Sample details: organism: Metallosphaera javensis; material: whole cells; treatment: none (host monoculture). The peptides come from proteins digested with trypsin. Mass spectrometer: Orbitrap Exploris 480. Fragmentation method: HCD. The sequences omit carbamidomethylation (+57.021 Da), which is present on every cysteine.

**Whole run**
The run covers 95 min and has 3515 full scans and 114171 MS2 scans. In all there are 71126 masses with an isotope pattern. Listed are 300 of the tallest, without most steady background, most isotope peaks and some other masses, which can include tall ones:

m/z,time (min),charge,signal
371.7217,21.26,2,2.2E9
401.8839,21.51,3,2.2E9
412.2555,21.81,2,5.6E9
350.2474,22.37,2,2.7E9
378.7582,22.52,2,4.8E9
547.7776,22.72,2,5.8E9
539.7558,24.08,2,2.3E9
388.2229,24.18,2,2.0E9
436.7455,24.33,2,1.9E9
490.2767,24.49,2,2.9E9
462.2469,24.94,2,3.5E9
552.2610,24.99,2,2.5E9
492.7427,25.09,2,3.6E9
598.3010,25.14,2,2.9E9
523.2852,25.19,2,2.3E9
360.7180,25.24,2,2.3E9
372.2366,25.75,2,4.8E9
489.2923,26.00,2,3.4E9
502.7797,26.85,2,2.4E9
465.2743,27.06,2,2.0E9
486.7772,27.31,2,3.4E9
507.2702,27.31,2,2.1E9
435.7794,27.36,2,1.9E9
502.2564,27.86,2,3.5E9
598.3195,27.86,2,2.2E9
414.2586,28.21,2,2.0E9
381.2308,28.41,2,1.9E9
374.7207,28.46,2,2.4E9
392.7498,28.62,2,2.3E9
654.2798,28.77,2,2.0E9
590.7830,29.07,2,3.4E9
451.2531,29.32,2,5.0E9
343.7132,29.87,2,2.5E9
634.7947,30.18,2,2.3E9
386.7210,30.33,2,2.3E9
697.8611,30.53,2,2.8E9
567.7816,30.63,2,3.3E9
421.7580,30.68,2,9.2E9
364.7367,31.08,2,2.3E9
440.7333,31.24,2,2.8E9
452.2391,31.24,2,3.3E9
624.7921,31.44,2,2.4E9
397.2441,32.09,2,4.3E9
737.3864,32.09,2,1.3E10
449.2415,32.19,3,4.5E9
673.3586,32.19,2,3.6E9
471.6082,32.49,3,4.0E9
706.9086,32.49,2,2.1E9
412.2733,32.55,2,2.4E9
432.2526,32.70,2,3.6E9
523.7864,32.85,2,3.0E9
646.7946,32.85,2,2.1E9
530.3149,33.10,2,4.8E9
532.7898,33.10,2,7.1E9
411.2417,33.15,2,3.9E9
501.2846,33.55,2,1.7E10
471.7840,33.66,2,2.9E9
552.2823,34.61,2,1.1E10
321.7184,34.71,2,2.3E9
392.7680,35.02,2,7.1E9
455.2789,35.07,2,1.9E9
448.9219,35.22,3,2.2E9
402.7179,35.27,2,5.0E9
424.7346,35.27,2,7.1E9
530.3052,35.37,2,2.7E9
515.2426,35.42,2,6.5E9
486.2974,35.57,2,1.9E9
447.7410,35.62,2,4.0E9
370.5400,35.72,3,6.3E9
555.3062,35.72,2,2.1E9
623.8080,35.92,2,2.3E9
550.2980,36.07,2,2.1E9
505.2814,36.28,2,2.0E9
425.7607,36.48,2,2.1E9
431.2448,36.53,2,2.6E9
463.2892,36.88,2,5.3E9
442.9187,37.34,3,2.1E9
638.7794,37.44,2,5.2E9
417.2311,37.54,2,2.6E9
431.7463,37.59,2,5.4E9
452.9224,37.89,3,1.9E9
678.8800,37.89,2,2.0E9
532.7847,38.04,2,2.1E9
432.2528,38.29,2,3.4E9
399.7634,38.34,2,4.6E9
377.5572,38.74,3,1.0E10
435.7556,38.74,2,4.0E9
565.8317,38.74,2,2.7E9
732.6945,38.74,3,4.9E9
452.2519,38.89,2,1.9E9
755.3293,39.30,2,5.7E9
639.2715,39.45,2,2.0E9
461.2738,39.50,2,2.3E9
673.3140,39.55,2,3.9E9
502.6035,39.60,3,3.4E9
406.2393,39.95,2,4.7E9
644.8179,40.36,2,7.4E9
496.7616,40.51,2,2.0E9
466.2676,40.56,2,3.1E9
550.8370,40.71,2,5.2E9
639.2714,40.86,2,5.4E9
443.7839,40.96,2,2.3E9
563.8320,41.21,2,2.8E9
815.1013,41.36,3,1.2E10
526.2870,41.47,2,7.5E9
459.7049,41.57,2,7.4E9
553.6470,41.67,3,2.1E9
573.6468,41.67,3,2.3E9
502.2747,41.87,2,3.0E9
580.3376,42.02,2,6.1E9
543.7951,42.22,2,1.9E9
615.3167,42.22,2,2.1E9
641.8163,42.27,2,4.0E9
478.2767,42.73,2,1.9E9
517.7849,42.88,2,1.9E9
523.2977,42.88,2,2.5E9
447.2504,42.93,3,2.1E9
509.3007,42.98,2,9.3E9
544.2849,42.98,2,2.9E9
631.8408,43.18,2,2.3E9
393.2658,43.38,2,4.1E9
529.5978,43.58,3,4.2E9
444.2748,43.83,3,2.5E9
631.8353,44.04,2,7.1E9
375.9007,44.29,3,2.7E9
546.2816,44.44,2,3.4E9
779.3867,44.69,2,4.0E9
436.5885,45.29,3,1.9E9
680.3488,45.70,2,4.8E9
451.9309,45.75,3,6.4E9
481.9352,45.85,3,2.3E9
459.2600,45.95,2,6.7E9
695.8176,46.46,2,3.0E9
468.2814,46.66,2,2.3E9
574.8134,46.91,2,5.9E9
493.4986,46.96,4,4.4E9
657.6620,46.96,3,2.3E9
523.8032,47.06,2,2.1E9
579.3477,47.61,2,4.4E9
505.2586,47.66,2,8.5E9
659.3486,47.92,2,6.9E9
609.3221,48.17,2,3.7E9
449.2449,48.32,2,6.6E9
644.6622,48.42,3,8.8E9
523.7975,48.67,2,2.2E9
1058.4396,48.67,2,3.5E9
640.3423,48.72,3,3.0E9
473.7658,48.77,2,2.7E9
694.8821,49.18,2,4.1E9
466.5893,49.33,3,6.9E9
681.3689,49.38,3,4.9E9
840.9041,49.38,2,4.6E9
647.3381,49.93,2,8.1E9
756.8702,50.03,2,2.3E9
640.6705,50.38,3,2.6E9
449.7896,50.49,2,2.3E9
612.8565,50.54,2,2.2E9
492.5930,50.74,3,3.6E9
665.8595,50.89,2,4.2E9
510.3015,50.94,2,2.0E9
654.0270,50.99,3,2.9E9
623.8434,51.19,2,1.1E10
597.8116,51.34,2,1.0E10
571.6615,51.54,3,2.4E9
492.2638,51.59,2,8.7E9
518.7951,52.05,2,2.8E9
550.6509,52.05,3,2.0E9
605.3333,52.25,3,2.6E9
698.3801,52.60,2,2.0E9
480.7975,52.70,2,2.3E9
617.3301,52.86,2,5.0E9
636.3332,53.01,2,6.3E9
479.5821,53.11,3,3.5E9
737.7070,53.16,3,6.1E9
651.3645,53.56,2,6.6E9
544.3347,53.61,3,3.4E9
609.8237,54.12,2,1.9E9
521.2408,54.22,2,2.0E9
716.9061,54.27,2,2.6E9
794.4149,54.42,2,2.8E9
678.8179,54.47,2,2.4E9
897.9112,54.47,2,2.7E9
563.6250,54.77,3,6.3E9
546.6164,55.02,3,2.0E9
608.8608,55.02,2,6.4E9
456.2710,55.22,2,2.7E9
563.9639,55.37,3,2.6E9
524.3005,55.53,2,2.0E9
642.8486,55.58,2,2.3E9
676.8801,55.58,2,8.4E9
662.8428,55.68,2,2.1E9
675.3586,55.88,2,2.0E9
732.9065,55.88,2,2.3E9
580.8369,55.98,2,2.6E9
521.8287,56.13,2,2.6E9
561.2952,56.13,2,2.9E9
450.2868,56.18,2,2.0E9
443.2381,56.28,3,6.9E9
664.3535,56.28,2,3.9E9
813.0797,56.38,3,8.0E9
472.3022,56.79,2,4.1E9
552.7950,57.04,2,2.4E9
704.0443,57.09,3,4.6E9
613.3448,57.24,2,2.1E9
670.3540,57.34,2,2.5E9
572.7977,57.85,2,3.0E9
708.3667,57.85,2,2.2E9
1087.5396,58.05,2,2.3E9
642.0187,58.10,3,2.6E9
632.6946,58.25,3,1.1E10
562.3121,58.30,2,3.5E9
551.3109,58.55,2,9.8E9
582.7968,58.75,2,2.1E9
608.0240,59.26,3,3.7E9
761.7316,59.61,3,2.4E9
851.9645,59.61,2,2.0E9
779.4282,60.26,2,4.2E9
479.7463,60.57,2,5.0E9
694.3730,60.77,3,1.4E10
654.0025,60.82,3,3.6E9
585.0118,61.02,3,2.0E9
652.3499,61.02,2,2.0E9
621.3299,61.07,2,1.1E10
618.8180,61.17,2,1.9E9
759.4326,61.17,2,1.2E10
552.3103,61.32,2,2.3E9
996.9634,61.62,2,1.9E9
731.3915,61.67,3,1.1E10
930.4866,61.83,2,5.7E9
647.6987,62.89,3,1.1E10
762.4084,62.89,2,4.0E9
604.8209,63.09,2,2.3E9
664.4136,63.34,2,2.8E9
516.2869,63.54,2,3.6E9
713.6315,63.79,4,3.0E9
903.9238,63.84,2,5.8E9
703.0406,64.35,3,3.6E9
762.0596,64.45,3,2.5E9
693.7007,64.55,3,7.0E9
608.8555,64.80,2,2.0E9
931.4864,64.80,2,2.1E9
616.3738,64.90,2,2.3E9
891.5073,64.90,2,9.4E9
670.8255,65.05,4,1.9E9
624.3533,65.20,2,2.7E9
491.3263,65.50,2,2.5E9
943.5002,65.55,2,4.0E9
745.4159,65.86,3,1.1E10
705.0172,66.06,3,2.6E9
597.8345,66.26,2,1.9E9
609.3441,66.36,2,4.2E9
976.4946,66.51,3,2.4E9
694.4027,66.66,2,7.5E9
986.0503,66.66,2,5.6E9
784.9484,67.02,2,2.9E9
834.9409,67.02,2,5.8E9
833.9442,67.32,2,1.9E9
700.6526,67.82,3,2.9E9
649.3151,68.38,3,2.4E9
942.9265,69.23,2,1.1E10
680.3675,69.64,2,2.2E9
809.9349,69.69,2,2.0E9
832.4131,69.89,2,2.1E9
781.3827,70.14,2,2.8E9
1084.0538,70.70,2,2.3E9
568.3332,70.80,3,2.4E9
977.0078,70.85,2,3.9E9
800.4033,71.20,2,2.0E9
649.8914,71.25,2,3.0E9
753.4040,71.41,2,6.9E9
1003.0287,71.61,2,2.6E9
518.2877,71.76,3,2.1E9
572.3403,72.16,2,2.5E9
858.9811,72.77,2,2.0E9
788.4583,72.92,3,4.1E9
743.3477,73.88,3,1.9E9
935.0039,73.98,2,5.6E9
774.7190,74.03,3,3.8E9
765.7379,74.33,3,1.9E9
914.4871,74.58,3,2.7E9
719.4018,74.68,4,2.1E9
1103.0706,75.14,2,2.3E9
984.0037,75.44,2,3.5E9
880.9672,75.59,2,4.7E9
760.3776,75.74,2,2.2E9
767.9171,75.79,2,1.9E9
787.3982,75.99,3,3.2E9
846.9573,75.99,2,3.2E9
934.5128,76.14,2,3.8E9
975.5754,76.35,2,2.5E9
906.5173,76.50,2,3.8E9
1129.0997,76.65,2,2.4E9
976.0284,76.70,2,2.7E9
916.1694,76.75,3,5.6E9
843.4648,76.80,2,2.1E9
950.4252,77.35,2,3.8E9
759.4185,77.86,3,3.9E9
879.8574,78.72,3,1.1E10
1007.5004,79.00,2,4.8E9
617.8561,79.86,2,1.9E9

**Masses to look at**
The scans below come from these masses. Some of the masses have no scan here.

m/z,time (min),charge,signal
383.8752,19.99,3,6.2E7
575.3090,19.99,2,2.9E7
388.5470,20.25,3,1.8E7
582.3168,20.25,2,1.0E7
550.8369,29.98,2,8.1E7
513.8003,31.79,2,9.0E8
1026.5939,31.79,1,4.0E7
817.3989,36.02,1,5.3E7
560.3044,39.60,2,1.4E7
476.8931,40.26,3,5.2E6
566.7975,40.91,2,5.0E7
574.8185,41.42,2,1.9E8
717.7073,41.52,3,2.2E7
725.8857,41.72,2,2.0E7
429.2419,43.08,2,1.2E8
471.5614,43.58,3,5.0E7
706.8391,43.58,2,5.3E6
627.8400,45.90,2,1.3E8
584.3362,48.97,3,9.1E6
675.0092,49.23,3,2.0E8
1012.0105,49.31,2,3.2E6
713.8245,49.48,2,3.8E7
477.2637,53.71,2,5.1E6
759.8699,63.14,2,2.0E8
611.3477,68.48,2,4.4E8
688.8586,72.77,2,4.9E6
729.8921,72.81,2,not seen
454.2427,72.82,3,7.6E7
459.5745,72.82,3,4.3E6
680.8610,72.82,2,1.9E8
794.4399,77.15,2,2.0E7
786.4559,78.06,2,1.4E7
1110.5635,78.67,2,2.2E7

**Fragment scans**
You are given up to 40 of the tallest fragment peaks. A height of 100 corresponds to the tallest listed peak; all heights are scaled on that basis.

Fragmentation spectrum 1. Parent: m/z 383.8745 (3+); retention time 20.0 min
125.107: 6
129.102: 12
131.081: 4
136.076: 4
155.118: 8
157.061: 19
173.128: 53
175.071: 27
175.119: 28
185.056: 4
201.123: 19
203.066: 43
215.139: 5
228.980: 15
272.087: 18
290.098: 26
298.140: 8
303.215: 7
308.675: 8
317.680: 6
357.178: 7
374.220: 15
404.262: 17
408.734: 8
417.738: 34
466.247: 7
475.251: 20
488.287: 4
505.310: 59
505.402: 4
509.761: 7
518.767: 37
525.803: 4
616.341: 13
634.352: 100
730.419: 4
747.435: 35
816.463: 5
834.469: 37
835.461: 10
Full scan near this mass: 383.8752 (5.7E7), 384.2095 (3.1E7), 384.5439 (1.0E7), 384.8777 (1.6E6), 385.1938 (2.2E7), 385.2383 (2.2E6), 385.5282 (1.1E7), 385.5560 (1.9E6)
Leading candidate: LSDSLETTKR, 0.99
Identified fragments: 634.35 is y5 | 505.31 is y4 | 173.13 is a2 | 203.07 is int. SD | 834.47 is y7 | 518.77 is y9²⁺ | 747.44 is y6 | 417.74 is y7²⁺ | 175.12 is y1 | 175.07 is int. SD-CO | 290.10 is int. SDS | 475.25 is y8²⁺ | 201.12 is b2 | 272.09 is int. SDS-H2O | 404.26 is y3 | 374.22 is y6²⁺ | 616.34 is y5-H2O | 308.68 is y5-H2O²⁺ | 298.14 is b3-H2O | 408.73 is y7-H2O²⁺ | 303.22 is y2 | 509.76 is y9-H2O²⁺ | 466.25 is y8-H2O²⁺ | 317.68 is y5²⁺ | 816.46 is y7-H2O | 488.29 is y4-NH3 | 185.06 is int. SD-H2O

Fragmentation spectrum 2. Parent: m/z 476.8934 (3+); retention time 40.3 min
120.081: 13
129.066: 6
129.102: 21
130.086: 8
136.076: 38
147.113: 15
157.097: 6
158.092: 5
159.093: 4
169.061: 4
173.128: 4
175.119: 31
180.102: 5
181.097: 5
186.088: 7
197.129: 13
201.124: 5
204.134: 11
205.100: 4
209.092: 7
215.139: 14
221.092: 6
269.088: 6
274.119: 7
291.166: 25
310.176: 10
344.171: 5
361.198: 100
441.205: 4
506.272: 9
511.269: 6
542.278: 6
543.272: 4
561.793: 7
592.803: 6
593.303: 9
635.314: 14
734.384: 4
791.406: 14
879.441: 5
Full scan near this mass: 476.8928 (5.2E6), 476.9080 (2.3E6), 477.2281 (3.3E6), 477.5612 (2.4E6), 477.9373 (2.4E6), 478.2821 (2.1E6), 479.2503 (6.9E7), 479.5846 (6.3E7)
Leading candidate: LM[+15.9949]LHICYGDYK, 0.90
Identified fragments: 136.08 is imm. Y | 129.10 is y1-H2O | 147.11 is y1 | 197.13 is b2-CH4SO | 310.18 is y2 | 130.09 is y1-NH3 | 511.27 is b4

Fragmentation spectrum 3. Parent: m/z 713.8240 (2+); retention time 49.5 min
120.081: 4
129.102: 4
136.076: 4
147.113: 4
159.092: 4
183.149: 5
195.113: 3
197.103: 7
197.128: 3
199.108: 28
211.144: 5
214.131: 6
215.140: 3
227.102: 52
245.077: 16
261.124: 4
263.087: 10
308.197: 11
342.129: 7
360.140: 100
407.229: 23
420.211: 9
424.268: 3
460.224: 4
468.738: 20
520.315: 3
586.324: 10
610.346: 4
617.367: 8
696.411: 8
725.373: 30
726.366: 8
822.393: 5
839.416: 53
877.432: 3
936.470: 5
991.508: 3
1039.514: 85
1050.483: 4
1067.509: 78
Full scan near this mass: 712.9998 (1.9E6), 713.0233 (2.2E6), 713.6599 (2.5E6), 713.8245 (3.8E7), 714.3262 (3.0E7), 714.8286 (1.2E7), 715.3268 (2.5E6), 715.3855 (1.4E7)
Leading candidate: GRPLWDNPMPED, 0.99
Identified fragments: 360.14 is y3 | 1039.51 is a9 | 1067.51 is b9 | 839.42 is b7 | 227.10 is int. PE | 725.37 is b6 | 199.11 is int. PE-CO | 468.74 is b8²⁺ | 245.08 is y2-H2O | 263.09 is y2 | 420.21 is b7²⁺ | 342.13 is y3-H2O | 197.10 is b2-NH3 | 214.13 is b2 | 936.47 is b8 | 211.14 is int. PL | 183.15 is int. PL-CO | 822.39 is b7-NH3 | 460.22 is b8-NH3²⁺ | 610.35 is b5 | 159.09 is imm. W | 1050.48 is b9-NH3 | 424.27 is b4

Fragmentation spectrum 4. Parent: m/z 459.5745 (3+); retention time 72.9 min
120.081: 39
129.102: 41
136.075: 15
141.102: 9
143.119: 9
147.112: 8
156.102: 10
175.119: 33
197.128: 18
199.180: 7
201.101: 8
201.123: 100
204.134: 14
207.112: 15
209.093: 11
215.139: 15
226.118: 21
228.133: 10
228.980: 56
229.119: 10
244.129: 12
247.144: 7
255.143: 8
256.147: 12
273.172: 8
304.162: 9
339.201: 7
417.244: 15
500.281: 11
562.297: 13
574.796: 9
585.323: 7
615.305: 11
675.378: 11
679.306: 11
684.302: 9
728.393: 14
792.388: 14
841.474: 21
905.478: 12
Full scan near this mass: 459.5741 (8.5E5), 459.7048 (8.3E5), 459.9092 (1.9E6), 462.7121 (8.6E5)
Leading candidate: DIDKLLDM[+15.9949]LER, 0.99
Identified fragments: 201.12 is a2 | 175.12 is y1 | 841.47 is y7-CH4SO | 417.24 is y3 | 792.39 is y6 | 728.39 is y6-CH4SO | 905.48 is y7 | 500.28 is y4-CH4SO | 679.31 is y5 | 615.31 is y5-CH4SO | 229.12 is b2 | 574.80 is y9²⁺ | 304.16 is y2 | 585.32 is b5

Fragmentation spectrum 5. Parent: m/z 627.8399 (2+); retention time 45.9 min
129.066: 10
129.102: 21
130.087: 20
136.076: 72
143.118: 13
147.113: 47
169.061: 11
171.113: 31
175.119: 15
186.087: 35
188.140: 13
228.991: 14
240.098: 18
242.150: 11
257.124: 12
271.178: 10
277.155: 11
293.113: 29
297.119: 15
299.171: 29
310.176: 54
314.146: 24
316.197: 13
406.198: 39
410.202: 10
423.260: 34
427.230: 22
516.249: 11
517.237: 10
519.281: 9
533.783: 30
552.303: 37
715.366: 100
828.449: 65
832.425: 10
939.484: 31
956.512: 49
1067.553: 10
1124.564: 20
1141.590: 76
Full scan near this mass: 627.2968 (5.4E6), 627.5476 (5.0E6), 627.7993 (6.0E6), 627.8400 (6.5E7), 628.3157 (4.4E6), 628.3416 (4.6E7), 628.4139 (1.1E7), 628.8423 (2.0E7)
Leading candidate: IGQQIYELYK, 0.99
Identified fragments: 715.37 is y5 | 1141.59 is y9 | 136.08 is imm. Y | 828.45 is y6 | 310.18 is y2 | 956.51 is y7 | 147.11 is y1 | 406.20 is int. IYE | 552.30 is y4 | 186.09 is int. GQ | 423.26 is y3 | 939.48 is y7-NH3 | 171.11 is b2 | 533.78 is y8-H2O²⁺ | 293.11 is int. YE | 299.17 is b3 | 314.15 is int. GQQ | 427.23 is b4 | 129.10 is y1-H2O | 130.09 is y1-NH3 | 1124.56 is y9-NH3 | 143.12 is a2 | 257.12 is int. QQ | 242.15 is int. QI | 277.16 is int. IY | 410.20 is b4-NH3 | 271.18 is a3 | 832.43 is b7 | 519.28 is int. IYEL

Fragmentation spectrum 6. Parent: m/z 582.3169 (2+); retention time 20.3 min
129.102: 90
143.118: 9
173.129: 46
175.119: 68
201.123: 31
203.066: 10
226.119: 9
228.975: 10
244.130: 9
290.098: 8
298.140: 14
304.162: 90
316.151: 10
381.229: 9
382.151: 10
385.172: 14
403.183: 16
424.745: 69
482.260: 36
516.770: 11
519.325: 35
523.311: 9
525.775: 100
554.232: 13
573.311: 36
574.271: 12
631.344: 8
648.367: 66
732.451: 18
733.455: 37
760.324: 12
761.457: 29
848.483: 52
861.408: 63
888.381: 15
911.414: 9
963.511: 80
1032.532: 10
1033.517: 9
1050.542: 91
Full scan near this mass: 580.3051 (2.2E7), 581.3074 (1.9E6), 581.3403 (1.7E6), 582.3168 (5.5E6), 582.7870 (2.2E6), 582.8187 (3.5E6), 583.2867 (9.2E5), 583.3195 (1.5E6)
Against scan 1, the neutral mass is about 14.02 Da heavier. The peaks in common include scan 1's b2 and y1. Moved by the same mass, divided by the ion's charge: scan 1's y4 to 519.33, y5 to 648.37, y6 to 761.46, y6²⁺ to 381.23, y7 to 848.48.
Leading candidate: LSDSLETTK[+14.0157]R, 0.85
Identified fragments: 525.78 is y9²⁺ | 1050.54 is y9 | 963.51 is y8 | 424.75 is y7²⁺ | 175.12 is y1 | 648.37 is y5 | 848.48 is y7 | 173.13 is a2 | 573.31 is parent-H2O²⁺ | 482.26 is y8²⁺ | 519.33 is y4 | 201.12 is b2 | 761.46 is y6 | 403.18 is b4 | 385.17 is b4-H2O | 298.14 is b3-H2O | 516.77 is y9-H2O²⁺ | 1032.53 is y9-H2O | 203.07 is int. SD | 316.15 is b3 | 1033.52 is y9-NH3 | 381.23 is y6²⁺ | 290.10 is int. SDS | 631.34 is y5-NH3

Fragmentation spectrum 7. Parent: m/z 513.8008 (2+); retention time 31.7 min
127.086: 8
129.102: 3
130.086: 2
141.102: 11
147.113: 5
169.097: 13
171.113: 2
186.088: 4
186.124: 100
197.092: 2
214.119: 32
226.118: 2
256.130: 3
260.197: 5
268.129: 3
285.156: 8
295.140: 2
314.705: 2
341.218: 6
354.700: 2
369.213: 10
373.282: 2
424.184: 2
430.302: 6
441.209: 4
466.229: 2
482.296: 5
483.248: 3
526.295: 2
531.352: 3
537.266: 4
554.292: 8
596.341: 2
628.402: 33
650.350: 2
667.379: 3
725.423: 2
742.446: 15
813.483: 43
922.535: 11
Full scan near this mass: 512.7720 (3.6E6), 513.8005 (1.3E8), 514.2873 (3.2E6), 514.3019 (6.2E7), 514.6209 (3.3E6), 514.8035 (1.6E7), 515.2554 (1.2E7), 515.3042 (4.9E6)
Leading candidate: NVANPTGIIK, 0.99
Identified fragments: 186.12 is a2 | 813.48 is y8 | 628.40 is y6 | 214.12 is b2 | 742.45 is y7 | 369.21 is int. PTGI | 285.16 is b3 | 430.30 is y4 | 147.11 is y1 | 260.20 is y2 | 482.30 is int. PTGII | 186.09 is int. AN | 129.10 is y1-H2O | 268.13 is b3-NH3 | 531.35 is y5 | 256.13 is int. PTG | 171.11 is int. VA | 373.28 is y3 | 314.71 is y6²⁺ | 130.09 is y1-NH3 | 197.09 is b2-NH3 | 725.42 is y7-NH3

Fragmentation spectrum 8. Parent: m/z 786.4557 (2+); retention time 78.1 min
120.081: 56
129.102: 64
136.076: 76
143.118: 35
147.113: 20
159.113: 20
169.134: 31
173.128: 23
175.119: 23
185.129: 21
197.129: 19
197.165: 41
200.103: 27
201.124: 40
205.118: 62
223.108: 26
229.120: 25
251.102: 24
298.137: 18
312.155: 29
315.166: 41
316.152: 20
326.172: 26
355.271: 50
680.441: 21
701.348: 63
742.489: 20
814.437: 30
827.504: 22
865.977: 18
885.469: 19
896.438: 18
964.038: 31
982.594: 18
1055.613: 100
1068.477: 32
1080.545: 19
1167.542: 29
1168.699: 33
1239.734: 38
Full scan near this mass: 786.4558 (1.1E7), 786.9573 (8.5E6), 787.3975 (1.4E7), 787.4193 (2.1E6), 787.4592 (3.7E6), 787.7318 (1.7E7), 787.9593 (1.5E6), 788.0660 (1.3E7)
Leading candidate: KILPLDFLDLAQSV, 0.99
Identified fragments: 1055.61 is b9 | 701.35 is int. PLDFLD | 205.12 is y2 | 120.08 is imm. F | 355.27 is b3 | 315.17 is y3-H2O | 1239.73 is b11 | 1168.70 is b10 | 326.17 is int. PLD | 827.50 is b7 | 680.44 is b6 | 316.15 is y3-NH3

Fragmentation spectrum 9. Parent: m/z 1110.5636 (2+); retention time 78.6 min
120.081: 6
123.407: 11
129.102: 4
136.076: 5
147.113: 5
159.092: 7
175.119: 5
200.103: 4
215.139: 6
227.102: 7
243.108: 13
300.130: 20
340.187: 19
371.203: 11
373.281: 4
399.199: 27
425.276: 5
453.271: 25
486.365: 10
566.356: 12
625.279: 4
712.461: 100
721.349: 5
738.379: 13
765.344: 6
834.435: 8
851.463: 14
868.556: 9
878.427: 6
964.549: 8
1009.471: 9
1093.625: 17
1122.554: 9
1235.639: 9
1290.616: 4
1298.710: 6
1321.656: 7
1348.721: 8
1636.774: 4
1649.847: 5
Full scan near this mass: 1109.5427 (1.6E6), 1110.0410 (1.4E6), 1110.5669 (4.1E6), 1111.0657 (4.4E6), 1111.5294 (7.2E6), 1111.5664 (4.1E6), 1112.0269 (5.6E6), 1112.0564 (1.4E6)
Leading candidate: unknown

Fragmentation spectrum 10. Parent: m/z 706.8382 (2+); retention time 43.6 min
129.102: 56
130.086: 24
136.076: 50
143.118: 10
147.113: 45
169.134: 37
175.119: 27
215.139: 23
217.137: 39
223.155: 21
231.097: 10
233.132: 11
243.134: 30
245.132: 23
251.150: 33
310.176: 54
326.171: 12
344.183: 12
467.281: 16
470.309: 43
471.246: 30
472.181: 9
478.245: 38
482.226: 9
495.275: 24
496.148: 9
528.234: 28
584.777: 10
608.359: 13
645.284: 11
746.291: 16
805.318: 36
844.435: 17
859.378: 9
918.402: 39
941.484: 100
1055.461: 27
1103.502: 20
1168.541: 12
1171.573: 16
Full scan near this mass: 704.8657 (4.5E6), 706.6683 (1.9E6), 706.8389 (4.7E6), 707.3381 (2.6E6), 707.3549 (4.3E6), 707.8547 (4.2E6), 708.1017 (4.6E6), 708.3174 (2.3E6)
Against scan 2, this peptide measures about 16.00 Da lighter. The peaks in common include that scan's y1 and y2. Moved by the same mass: that scan's b4 to 495.28.
Leading candidate: LMLHICYGDYK, 0.99
Identified fragments: 129.10 is y1-H2O | 310.18 is y2 | 136.08 is imm. Y | 147.11 is y1 | 918.40 is y7 | 217.14 is a2 | 805.32 is y6 | 251.15 is int. LH | 528.23 is y8²⁺ | 1055.46 is y8 | 495.28 is b4 | 130.09 is y1-NH3 | 245.13 is b2 | 223.16 is int. LH-CO | 1103.50 is b9 | 467.28 is a4 | 608.36 is b5 | 1168.54 is y9 | 645.28 is y5 | 584.78 is y9²⁺ | 482.23 is y4 | 496.15 is int. CYGD

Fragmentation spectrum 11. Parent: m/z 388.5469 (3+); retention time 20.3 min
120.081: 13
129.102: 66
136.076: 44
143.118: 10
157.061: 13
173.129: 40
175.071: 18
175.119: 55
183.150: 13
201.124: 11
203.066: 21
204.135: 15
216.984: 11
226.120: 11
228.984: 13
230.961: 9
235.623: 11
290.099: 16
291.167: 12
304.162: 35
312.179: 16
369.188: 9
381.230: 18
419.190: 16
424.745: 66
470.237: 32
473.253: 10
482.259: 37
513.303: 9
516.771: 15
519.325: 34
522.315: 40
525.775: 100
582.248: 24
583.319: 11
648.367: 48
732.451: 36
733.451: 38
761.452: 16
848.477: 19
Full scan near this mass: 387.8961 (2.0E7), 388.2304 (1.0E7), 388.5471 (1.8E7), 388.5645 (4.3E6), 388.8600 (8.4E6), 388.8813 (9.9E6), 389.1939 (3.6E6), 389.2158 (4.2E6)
Same neutral mass as scan 6, in a different charge state and at about the same time. Shared peaks include that scan's y4, y5, y6, y6²⁺, y7, y7²⁺, y8²⁺ and y9²⁺.
Leading candidate: LSDSLETTK[+14.0157]R, 0.85
Identified fragments: 525.78 is y9²⁺ | 424.75 is y7²⁺ | 175.12 is y1 | 648.37 is y5 | 173.13 is a2 | 482.26 is y8²⁺ | 519.33 is y4 | 203.07 is int. SD | 848.48 is y7 | 175.07 is int. SD-CO | 381.23 is y6²⁺ | 761.45 is y6 | 290.10 is int. SDS | 516.77 is y9-H2O²⁺ | 201.12 is b2 | 473.25 is y8-H2O²⁺

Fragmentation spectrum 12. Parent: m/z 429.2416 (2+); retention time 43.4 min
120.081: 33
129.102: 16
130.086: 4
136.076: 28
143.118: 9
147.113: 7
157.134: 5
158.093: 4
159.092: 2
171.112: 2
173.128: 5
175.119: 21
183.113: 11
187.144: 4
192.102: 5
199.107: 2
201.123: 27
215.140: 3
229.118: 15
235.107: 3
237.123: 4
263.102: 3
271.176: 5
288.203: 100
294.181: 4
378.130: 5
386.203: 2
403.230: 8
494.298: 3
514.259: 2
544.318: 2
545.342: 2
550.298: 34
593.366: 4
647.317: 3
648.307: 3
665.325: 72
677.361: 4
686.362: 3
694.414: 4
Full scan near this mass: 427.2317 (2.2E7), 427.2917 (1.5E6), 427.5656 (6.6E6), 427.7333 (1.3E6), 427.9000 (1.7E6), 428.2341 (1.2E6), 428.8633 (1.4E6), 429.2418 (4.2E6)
Leading candidate: YTVSLFK, 0.99
Identified fragments: 120.08 is imm. F | 136.08 is imm. Y | 129.10 is y1-H2O | 147.11 is y1 | 294.18 is y2 | 130.09 is y1-NH3 | 694.41 is y6 | 237.12 is a2 | 593.37 is y5 | 494.30 is y4

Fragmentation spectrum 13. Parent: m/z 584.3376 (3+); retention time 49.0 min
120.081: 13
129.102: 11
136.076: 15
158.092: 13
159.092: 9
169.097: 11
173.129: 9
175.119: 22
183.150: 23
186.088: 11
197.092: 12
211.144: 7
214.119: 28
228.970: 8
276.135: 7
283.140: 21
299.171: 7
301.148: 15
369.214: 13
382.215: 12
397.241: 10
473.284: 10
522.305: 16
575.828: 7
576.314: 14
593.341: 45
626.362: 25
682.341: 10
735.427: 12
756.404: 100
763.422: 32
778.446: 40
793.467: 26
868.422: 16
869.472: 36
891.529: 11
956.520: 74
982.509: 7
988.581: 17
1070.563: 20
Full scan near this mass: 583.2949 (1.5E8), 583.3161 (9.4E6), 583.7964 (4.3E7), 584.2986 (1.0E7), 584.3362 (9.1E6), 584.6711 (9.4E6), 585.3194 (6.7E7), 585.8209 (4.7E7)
Leading candidate: no confident match

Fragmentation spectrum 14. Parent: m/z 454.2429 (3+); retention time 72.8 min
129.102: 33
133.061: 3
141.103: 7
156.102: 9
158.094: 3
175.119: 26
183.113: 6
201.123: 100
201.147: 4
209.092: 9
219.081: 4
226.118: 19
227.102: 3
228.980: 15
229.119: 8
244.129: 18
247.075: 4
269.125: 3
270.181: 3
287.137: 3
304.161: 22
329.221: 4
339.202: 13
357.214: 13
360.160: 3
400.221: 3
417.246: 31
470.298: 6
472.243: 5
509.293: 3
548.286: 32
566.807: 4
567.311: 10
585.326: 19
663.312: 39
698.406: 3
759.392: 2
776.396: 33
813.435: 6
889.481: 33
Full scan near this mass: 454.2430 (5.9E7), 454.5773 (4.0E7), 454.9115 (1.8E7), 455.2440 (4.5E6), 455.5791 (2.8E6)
Relative to scan 4, this peptide measures about 15.99 Da lighter. Recurring here: that scan's b2, b5, y1, y2 and y3. Shifted by that mass, divided by the ion's charge: that scan's y5 to 663.31, y6 to 776.40, y7 to 889.48, y9²⁺ to 566.81.
Leading candidate: DIDKLLDMLER, 0.99
Identified fragments: 201.12 is a2 | 663.31 is y5 | 776.40 is y6 | 889.48 is y7 | 548.29 is y4 | 417.25 is y3 | 175.12 is y1 | 304.16 is y2 | 585.33 is b5 | 244.13 is int. DK | 357.21 is int. IDK | 567.31 is b5-H2O | 229.12 is b2 | 470.30 is int. IDKL | 813.44 is b7 | 472.24 is b4 | 219.08 is int. DM-CO | 566.81 is y9²⁺ | 247.08 is int. DM | 287.14 is y2-NH3 | 698.41 is b6 | 400.22 is y3-NH3 | 158.09 is y1-NH3 | 509.29 is y8²⁺ | 360.16 is int. LDM

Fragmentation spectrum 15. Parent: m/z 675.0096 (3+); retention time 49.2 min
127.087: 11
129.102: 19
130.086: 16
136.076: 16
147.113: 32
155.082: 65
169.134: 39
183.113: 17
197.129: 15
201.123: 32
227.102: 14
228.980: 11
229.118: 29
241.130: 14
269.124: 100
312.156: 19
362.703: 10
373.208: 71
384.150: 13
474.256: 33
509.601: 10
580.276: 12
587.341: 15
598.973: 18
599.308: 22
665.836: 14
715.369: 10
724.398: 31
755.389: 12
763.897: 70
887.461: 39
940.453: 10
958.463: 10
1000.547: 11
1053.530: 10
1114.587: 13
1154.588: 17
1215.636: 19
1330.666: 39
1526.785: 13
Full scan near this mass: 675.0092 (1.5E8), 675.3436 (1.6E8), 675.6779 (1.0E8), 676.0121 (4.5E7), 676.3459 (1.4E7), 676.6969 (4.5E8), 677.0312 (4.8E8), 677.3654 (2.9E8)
Leading candidate: IDPGNPVDTNIYHLTPEK, 0.99
Identified fragments: 269.12 is int. PGN | 373.21 is y3 | 763.90 is y13²⁺ | 155.08 is int. PG | 1330.67 is y11 | 887.46 is y7 | 169.13 is int. PV-CO | 474.26 is y4 | 201.12 is a2 | 147.11 is y1 | 724.40 is y6 | 229.12 is b2 | 599.31 is y16³⁺ 13C | 129.10 is y1-H2O | 312.16 is int. PVD | 1215.64 is y10 | 598.97 is y16³⁺ | 130.09 is y1-NH3 | 136.08 is imm. Y | 197.13 is int. PV | 587.34 is y5 | 227.10 is int. PE | 665.84 is y11²⁺ | 384.15 is int. DPGN | 1526.79 is y13 | 1114.59 is y9 | 755.39 is y13-NH3²⁺ | 580.28 is int. PGNPVD | 127.09 is int. PG-CO | 1000.55 is y8 | 362.70 is y6²⁺ | 715.37 is y12²⁺

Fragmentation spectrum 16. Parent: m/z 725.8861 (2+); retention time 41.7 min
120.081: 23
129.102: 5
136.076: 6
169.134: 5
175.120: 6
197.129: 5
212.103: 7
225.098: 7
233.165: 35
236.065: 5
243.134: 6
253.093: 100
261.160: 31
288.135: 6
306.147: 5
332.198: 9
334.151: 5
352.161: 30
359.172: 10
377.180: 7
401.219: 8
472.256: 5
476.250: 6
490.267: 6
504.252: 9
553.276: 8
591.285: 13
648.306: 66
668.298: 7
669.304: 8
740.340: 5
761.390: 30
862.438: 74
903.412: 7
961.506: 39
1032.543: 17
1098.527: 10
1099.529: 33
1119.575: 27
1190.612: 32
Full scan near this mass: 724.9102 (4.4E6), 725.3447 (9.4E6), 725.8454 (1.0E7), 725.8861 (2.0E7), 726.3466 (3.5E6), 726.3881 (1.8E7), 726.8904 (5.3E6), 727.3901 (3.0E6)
Leading candidate: IFASAVTIGSGGSAGR, 0.99
Identified fragments: 862.44 is y10 | 648.31 is y8 | 961.51 is y11 | 233.17 is a2 | 1190.61 is y14 | 261.16 is b2 | 761.39 is y9 | 1119.58 is y13 | 120.08 is imm. F | 1032.54 is y12 | 591.29 is y7 | 332.20 is b3 | 504.25 is y6 | 401.22 is b4-H2O | 377.18 is int. FASA | 175.12 is y1 | 490.27 is b5 | 288.14 is int. FAS-H2O | 306.15 is int. FAS | 472.26 is b5-H2O

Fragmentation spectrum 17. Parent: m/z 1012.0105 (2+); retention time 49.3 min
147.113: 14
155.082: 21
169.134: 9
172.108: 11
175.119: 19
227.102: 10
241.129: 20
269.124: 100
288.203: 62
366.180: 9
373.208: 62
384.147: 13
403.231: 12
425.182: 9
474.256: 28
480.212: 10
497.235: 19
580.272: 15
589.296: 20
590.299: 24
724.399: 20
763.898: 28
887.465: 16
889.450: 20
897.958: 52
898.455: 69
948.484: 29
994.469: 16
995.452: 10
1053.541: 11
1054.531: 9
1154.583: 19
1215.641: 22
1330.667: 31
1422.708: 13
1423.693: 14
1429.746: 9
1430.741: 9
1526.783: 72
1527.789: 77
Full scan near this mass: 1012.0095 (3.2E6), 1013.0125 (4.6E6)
Same neutral mass as scan 15, at another charge and at about the same time. Shared peaks include that scan's y3, y4, y6, y7, y10, y11, y13 and y13²⁺.
Leading candidate: IDPGNPVDTNIYHLTPEK, 0.99
Identified fragments: 269.12 is int. PGN | 1527.79 is y13 13C | 1526.78 is y13 | 898.46 is y16²⁺ 13C | 373.21 is y3 | 897.96 is y16²⁺ | 1330.67 is y11 | 763.90 is y13²⁺ | 474.26 is y4 | 1215.64 is y10 | 724.40 is y6 | 889.45 is y16-NH3²⁺ | 497.24 is b5 | 887.47 is y7 | 580.27 is int. PGNPVD | 147.11 is y1 | 480.21 is b5-NH3 | 1430.74 is y12 13C | 1429.75 is y12 | 366.18 is int. PGNP

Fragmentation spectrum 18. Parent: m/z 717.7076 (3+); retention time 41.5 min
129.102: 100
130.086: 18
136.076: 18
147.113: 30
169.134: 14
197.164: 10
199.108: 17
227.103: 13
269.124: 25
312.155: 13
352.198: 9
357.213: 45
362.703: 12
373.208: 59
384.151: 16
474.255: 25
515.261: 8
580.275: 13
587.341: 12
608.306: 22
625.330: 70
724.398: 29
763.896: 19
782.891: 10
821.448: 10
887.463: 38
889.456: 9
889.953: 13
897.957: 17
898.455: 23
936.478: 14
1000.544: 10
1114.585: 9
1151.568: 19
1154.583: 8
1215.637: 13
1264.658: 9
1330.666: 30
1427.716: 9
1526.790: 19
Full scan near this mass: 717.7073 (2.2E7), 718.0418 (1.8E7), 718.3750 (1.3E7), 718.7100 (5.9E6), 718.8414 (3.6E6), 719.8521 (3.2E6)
Against scan 15, this peptide measures about 128.09 Da heavier. The peaks in common include that scan's y6²⁺, y7, y8, y9, y10, y11, y13 and y13²⁺. Moved by the same mass: scan 15's b2 to 357.21 (b3 here).
Leading candidate: KIDPGNPVDTNIYHLTPEK, 0.99
Identified fragments: 129.10 is y1-H2O | 625.33 is b6 | 373.21 is y3 | 357.21 is b3 | 887.46 is y7 | 1330.67 is y11 | 147.11 is y1 | 724.40 is y6 | 474.26 is y4 | 269.12 is int. PGN | 898.46 is y16²⁺ 13C | 608.31 is b6-NH3 | 763.90 is y13²⁺ | 1151.57 is b11 | 1526.79 is y13 | 130.09 is y1-NH3 | 136.08 is imm. Y | 897.96 is y16²⁺ | 199.11 is int. TP | 384.15 is int. DPGN | 936.48 is b9 | 580.28 is int. PGNPVD | 312.16 is int. PVD | 1215.64 is y10 | 227.10 is int. PE | 889.95 is b16²⁺ | 587.34 is y5 | 362.70 is y6²⁺ | 782.89 is b14²⁺ | 1000.54 is y8 | 821.45 is b8 | 1427.72 is b13 | 352.20 is int. HLT | 1114.59 is y9 | 1264.66 is b12 | 515.26 is int. YHLT

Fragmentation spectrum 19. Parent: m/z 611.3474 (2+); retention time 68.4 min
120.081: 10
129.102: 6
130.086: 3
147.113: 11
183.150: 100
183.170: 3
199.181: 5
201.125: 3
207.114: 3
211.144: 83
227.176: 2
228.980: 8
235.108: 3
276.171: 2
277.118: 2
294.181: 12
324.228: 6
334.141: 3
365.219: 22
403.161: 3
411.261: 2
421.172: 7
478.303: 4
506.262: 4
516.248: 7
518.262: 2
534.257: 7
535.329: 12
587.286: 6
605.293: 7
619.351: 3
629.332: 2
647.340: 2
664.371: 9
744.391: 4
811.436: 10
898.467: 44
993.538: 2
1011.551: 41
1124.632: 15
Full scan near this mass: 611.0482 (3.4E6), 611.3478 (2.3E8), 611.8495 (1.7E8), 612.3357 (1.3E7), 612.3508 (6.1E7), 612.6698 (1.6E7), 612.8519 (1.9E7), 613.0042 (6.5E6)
Leading candidate: PLISFEGIAFK, 0.99
Identified fragments: 183.15 is a2 | 211.14 is b2 | 898.47 is y8 | 1011.55 is y9 | 365.22 is y3 | 1124.63 is y10 | 535.33 is y5 | 294.18 is y2 | 147.11 is y1 | 811.44 is y7 | 120.08 is imm. F | 664.37 is y6 | 421.17 is int. SFEG | 129.10 is y1-H2O | 324.23 is b3 | 199.18 is int. LI-CO | 478.30 is y4 | 744.39 is b7 | 334.14 is int. FEG | 235.11 is int. SF | 130.09 is y1-NH3 | 201.13 is int. IS | 207.11 is int. SF-CO | 993.54 is y9-H2O | 276.17 is y2-H2O | 647.34 is y6-NH3 | 227.18 is int. LI | 277.12 is int. FE | 411.26 is b4

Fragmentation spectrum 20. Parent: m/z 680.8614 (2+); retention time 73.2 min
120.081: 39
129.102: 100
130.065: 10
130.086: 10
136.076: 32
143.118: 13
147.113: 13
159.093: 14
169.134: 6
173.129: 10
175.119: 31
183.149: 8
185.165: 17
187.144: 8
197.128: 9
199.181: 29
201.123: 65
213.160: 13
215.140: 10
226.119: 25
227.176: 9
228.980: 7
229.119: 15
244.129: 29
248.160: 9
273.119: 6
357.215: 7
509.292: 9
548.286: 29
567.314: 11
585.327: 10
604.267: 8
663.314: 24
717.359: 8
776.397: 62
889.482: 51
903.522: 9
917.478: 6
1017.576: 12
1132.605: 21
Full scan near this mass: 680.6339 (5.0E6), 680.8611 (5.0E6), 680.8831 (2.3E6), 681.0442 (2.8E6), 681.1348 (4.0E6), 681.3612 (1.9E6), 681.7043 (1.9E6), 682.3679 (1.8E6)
Same neutral mass as scan 14, in a different charge state and at about the same time. The peaks in common include scan 14's b2, b5, y1, y4, y5, y6, y7 and y8²⁺.
Leading candidate: DIDKLLDMLER, 0.99
Identified fragments: 201.12 is a2 | 776.40 is y6 | 889.48 is y7 | 175.12 is y1 | 199.18 is int. LL-CO | 548.29 is y4 | 244.13 is int. DK | 663.31 is y5 | 1132.61 is y9 | 229.12 is b2 | 1017.58 is y8 | 567.31 is b5-H2O | 585.33 is b5 | 227.18 is int. LL | 509.29 is y8²⁺ | 357.22 is int. IDK

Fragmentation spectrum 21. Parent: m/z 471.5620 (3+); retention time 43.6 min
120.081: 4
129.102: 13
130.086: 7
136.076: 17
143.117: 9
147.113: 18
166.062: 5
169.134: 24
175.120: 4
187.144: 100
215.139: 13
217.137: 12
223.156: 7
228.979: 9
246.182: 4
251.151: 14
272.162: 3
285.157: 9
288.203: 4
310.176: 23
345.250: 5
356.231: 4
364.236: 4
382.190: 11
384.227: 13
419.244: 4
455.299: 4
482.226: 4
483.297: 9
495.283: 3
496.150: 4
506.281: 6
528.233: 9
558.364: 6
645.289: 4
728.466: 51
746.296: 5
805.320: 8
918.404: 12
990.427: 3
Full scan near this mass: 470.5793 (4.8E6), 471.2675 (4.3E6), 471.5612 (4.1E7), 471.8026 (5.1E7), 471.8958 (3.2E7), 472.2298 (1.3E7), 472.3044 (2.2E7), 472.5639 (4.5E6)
Same neutral mass as scan 10, at another charge and at about the same time. Recurring here: scan 10's y1, y2, y4, y5, y6, y7 and y8²⁺.
Leading candidate: LMLHICYGDYK, 0.99
Identified fragments: 310.18 is y2 | 147.11 is y1 | 136.08 is imm. Y | 129.10 is y1-H2O | 918.40 is y7 | 217.14 is a2 | 382.19 is int. MLH | 528.23 is y8²⁺ | 805.32 is y6 | 130.09 is y1-NH3 | 496.15 is int. CYGD | 645.29 is y5 | 482.23 is y4 | 364.24 is int. LHI

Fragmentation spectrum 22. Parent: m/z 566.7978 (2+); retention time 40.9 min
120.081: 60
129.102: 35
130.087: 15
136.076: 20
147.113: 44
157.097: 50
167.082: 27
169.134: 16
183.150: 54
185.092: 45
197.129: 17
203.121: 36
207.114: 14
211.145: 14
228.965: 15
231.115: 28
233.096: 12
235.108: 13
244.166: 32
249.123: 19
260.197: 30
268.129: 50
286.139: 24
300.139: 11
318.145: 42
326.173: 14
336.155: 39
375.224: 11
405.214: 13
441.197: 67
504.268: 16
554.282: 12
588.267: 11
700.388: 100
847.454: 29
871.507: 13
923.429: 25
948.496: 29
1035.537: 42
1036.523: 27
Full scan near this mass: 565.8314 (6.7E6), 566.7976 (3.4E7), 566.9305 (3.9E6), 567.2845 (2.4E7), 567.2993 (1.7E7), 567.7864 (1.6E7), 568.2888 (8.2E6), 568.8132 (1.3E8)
Leading candidate: PSTFPVEDIK, 0.99
Identified fragments: 700.39 is y6 | 441.20 is int. PVED | 120.08 is imm. F | 157.10 is a2 | 268.13 is b3-H2O | 185.09 is b2 | 147.11 is y1 | 1035.54 is y9 | 318.15 is int. STF-H2O | 336.16 is int. STF | 129.10 is y1-H2O | 260.20 is y2 | 948.50 is y8 | 847.45 is y7 | 231.12 is int. TF-H2O | 167.08 is b2-H2O | 286.14 is b3 | 249.12 is int. TF | 197.13 is int. PV | 169.13 is int. PV-CO | 504.27 is y4 | 130.09 is y1-NH3 | 326.17 is int. PVE | 554.28 is int. PVEDI | 375.22 is y3

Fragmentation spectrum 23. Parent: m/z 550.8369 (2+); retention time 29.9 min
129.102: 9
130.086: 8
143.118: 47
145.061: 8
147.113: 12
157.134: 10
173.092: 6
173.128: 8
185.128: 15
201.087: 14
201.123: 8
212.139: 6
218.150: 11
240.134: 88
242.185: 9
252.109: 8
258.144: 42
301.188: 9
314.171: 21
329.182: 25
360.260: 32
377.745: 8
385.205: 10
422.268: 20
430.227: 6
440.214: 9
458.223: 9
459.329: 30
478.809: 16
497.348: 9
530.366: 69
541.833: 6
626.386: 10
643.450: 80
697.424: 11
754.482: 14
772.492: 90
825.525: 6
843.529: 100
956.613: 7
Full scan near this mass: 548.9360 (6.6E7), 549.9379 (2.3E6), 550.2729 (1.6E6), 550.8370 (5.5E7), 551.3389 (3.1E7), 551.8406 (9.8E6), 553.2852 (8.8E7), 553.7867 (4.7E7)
Leading candidate: unassigned

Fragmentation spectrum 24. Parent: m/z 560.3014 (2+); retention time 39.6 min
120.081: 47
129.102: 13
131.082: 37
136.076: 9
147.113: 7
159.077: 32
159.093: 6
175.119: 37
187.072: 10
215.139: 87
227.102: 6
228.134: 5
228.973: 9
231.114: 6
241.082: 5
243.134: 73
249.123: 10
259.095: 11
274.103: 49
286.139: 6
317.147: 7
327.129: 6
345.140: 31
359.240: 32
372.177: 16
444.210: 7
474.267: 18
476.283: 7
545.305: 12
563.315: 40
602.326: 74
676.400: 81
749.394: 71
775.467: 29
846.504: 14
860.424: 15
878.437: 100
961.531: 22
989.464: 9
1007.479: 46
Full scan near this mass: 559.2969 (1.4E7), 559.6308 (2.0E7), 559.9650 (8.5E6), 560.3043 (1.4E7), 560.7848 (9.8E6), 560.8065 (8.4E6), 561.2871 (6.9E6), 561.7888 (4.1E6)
Leading candidate: SADAVISTLSR, 0.99
Identified fragments: 676.40 is y6 | 274.10 is b3 | 563.32 is y5 | 175.12 is y1 | 131.08 is a2 | 159.08 is b2 | 345.14 is b4 | 775.47 is y7 | 961.53 is y9 | 846.50 is y8 | 545.31 is y5-H2O | 444.21 is b5 | 476.28 is y4 | 317.15 is a4 | 286.14 is int. DAV | 327.13 is b4-H2O

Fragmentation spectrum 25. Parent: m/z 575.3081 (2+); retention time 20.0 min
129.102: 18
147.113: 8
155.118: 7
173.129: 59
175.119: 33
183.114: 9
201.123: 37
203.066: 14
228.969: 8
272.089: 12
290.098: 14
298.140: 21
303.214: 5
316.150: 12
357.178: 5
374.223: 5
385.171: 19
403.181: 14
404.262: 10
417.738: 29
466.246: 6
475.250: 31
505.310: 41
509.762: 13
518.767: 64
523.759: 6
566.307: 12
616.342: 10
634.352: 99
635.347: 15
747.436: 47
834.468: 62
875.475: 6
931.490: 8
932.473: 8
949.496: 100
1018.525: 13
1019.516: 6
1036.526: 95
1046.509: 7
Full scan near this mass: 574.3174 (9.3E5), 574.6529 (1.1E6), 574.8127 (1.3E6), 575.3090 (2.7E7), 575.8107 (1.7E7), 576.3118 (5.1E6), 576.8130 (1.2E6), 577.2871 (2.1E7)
Same neutral mass as scan 1, in a different charge state and at about the same time. Recurring here: that scan's y4, y5, y6, y6²⁺, y7, y7²⁺, y8²⁺ and y9²⁺.
Leading candidate: LSDSLETTKR, 0.99
Identified fragments: 949.50 is y8 | 634.35 is y5 | 1036.53 is y9 | 518.77 is y9²⁺ | 834.47 is y7 | 173.13 is a2 | 747.44 is y6 | 505.31 is y4 | 201.12 is b2 | 175.12 is y1 | 475.25 is y8²⁺ | 417.74 is y7²⁺ | 298.14 is b3-H2O | 385.17 is b4-H2O | 203.07 is int. SD | 290.10 is int. SDS | 403.18 is b4 | 509.76 is y9-H2O²⁺ | 1018.53 is y9-H2O | 566.31 is parent-H2O²⁺ | 316.15 is b3 | 272.09 is int. SDS-H2O | 404.26 is y3 | 616.34 is y5-H2O | 183.11 is b2-H2O | 931.49 is y8-H2O | 932.47 is y8-NH3 | 466.25 is y8-H2O²⁺ | 374.22 is y6²⁺ | 303.21 is y2

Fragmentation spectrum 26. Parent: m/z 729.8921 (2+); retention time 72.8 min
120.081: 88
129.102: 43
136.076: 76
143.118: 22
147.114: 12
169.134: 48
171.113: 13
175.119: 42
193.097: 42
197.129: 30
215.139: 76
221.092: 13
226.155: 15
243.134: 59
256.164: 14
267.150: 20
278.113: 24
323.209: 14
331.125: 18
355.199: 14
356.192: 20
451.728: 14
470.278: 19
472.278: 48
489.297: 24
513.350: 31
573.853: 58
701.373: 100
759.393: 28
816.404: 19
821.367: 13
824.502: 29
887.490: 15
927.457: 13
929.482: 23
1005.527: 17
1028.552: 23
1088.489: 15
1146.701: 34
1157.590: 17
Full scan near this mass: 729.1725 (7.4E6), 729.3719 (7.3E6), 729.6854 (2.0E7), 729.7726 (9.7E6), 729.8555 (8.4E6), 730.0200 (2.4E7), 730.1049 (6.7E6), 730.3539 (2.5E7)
Leading candidate: PVSAVFVPDSIAEK, 0.45
Identified fragments: 120.08 is imm. F | 169.13 is a2 | 129.10 is y1-H2O | 197.13 is b2 | 759.39 is y7 | 1005.53 is y9 | 256.16 is a3 | 355.20 is b4 | 147.11 is y1

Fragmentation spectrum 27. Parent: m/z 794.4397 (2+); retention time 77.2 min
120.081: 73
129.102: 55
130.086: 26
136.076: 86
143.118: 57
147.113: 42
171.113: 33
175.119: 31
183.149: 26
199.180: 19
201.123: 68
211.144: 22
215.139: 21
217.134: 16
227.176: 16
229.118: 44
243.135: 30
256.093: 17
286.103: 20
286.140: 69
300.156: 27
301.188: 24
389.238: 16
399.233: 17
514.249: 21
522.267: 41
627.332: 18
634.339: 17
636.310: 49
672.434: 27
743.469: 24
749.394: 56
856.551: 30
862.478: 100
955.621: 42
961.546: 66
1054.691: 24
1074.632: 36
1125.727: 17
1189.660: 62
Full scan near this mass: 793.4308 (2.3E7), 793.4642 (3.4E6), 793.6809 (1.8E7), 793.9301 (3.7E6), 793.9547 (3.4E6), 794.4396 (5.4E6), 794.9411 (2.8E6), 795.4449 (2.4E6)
Leading candidate: DLGLDLVLLNPSYR, 0.99
Identified fragments: 862.48 is y7 | 136.08 is imm. Y | 286.14 is b3 | 201.12 is a2 | 961.55 is y8 | 1189.66 is y10 | 143.12 is int. LG-CO | 749.39 is y6 | 636.31 is y5 | 229.12 is b2 | 522.27 is y4 | 1074.63 is y9 | 171.11 is int. LG | 175.12 is y1 | 514.25 is b5 | 199.18 is int. LL-CO | 627.33 is b6 | 227.18 is int. LL

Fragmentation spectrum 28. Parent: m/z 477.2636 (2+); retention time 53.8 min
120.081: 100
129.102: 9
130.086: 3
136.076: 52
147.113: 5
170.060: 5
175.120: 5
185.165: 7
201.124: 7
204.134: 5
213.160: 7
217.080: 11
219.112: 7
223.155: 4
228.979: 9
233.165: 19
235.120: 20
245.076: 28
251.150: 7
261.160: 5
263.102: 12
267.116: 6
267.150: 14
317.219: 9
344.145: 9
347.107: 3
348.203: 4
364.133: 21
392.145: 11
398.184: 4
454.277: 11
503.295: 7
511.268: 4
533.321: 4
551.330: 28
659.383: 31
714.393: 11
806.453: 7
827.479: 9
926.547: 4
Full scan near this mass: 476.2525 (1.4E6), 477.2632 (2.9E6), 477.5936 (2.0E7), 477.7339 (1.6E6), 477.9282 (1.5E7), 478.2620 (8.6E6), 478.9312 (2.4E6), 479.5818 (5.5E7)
Leading candidate: FFGVLNTR, 0.75
Identified fragments: 120.08 is imm. F | 659.38 is y6 | 267.15 is a2 | 806.45 is y7 | 503.30 is y4 | 175.12 is y1

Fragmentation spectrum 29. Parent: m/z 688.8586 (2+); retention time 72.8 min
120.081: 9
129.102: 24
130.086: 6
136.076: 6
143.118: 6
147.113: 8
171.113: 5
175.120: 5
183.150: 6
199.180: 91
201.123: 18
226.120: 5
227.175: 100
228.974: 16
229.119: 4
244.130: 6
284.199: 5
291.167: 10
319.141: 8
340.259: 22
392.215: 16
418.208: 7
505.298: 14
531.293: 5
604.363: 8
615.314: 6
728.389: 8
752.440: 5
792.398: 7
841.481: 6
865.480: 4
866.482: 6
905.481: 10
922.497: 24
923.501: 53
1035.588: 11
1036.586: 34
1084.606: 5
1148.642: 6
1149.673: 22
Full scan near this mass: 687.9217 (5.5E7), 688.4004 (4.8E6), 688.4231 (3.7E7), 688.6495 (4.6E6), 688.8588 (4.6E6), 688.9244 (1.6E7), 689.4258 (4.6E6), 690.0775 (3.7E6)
The same neutral mass as scan 4, at another charge and at about the same time. Recurring here: that scan's b2, y1, y6 and y7.
Leading candidate: DIDKLLDM[+15.9949]LER, 0.90
Identified fragments: 201.12 is a2 | 905.48 is y7 | 728.39 is y6-CH4SO | 792.40 is y6 | 841.48 is y7-CH4SO | 615.31 is y5-CH4SO | 1084.61 is y9-CH4SO | 175.12 is y1 | 229.12 is b2
Apparently also in the isolation window: LLLIGNFVLTSGK, charge 2, m/z 687.92; its peaks: 147.11 is y1 | 227.18 is b2 | 291.17 is y3 | 340.26 is b3 | 392.22 is y4 | 505.30 is y5 | 604.36 is y6 | 865.48 is y8 | 922.50 is y9 | 1035.59 is y10

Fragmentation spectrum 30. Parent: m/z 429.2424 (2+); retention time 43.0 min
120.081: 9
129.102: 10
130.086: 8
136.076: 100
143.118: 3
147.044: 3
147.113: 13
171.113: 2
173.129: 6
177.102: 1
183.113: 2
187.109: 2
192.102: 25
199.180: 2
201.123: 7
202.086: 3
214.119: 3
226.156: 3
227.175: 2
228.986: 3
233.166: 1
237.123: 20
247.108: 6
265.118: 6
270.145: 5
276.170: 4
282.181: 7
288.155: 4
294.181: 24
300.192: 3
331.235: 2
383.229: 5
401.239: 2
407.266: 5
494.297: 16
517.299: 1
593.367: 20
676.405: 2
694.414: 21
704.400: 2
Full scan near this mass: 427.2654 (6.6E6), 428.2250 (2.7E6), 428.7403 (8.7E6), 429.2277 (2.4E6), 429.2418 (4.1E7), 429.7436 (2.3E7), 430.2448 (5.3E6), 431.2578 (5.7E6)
Same precursor as scan 12 and at about the same time. The peaks in common include that scan's y1, y2, y4, y5 and y6.
Leading candidate: YTVSLFK, 0.99
Identified fragments: 136.08 is imm. Y | 294.18 is y2 | 694.41 is y6 | 237.12 is a2 | 593.37 is y5 | 494.30 is y4 | 147.11 is y1 | 129.10 is y1-H2O | 120.08 is imm. F | 130.09 is y1-NH3 | 282.18 is int. VSL-H2O | 201.12 is int. TV | 173.13 is int. TV-CO | 265.12 is b2 | 247.11 is b2-H2O | 407.27 is y3 | 270.15 is int. TVS-H2O | 288.16 is int. TVS | 276.17 is y2-H2O | 300.19 is int. VSL | 187.11 is int. VS | 401.24 is int. TVSL | 676.41 is y6-H2O | 183.11 is int. TV-H2O

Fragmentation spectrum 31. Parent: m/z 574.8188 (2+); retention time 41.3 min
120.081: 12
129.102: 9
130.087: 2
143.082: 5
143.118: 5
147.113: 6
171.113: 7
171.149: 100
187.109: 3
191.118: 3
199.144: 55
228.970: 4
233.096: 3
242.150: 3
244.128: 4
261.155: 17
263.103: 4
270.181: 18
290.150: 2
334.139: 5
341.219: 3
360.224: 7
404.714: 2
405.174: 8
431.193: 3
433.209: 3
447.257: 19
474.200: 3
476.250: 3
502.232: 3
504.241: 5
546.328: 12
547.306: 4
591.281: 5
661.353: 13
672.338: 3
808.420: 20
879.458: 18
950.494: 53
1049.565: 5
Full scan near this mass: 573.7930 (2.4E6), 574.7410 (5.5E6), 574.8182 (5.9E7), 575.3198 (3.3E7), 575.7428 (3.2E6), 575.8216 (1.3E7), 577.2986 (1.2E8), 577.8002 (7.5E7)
Leading candidate: VVAAFDVSVNK, 0.99
Identified fragments: 171.15 is a2 | 199.14 is b2 | 950.49 is y9 | 808.42 is y7 | 447.26 is y4 | 270.18 is b3 | 879.46 is y8 | 261.16 is y2 | 661.35 is y6 | 546.33 is y5 | 120.08 is imm. F | 129.10 is y1-H2O | 405.17 is int. AAFD | 360.22 is y3 | 171.11 is int. VA | 147.11 is y1 | 143.12 is int. VA-CO | 143.08 is int. AA | 334.14 is int. AFD | 1049.57 is y10 | 263.10 is int. FD | 244.13 is y2-NH3 | 242.15 is int. VAA | 433.21 is int. AFDV | 187.11 is int. VS | 341.22 is b4 | 130.09 is y1-NH3 | 404.71 is y7²⁺ | 290.15 is int. AAF

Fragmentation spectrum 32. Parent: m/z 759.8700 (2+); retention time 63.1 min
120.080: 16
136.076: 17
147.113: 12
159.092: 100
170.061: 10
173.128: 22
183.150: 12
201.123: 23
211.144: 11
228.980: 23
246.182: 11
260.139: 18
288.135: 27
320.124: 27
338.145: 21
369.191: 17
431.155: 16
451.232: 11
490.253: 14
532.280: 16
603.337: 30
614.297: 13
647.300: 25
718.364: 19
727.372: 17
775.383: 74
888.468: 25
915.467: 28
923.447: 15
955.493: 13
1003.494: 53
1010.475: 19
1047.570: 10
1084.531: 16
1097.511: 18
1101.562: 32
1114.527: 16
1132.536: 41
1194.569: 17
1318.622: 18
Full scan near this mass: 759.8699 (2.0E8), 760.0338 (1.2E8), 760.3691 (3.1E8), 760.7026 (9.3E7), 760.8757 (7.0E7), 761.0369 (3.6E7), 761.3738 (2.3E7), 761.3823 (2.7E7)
Leading candidate: VTWEDIGDLDEVK, 0.55; alternatively VTWEDIGDLEDVK, 0.45
More than one sequence is compatible with the scan.
Identified fragments, taking the likeliest candidate: 159.09 is imm. W | 775.38 is y7 | 1003.49 is y9 | 1132.54 is y10 | 603.34 is y5 | 288.14 is int. TW | 888.47 is y8 | 201.12 is b2 | 173.13 is a2 | 718.36 is y6 | 260.14 is int. TW-CO | 1318.62 is y11 | 369.19 is b3-H2O | 431.16 is int. WED | 1114.53 is y10-H2O | 490.25 is y4 | 147.11 is y1 | 246.18 is y2
Apparently also in the isolation window: EAHIYLLDEPSSYLDVEER, charge 3, m/z 760.03; its peaks: 338.15 is b3 | 451.23 is b4 | 614.30 is b5 | 647.30 is y5 | 923.45 is y7 | 955.49 is b8 | 1010.48 is y8 | 1084.53 is b9 | 1097.51 is y9 | 1194.57 is y10

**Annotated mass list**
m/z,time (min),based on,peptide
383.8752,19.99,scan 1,LSDSLETTKR
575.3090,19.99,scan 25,LSDSLETTKR
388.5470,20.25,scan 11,LSDSLETTK[+14.0157]R
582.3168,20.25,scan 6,LSDSLETTK[+14.0157]R
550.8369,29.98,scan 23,unknown
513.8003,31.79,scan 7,NVANPTGIIK
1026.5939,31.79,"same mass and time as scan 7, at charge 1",NVANPTGIIK
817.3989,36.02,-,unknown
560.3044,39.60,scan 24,SADAVISTLSR
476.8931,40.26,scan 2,LM[+15.9949]LHICYGDYK
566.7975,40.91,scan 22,PSTFPVEDIK
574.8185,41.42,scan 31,VVAAFDVSVNK
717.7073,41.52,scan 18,KIDPGNPVDTNIYHLTPEK
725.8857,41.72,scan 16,IFASAVTIGSGGSAGR
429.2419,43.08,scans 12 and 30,YTVSLFK
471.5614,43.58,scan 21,LMLHICYGDYK
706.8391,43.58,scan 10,LMLHICYGDYK
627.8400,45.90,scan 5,IGQQIYELYK
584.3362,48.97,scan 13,unknown
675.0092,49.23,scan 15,IDPGNPVDTNIYHLTPEK
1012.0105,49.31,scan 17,IDPGNPVDTNIYHLTPEK
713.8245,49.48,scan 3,GRPLWDNPMPED
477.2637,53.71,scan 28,FFGVLNTR (uncertain)
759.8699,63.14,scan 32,VTWEDIGDLDEVK (uncertain)
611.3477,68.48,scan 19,PLISFEGIAFK
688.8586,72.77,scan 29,DIDKLLDM[+15.9949]LER
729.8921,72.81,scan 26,PVSAVFVPDSIAEK (only a guess)
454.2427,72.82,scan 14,DIDKLLDMLER
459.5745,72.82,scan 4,DIDKLLDM[+15.9949]LER
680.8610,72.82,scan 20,DIDKLLDMLER
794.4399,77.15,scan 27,DLGLDLVLLNPSYR
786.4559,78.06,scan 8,KILPLDFLDLAQSV
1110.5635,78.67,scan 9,unknown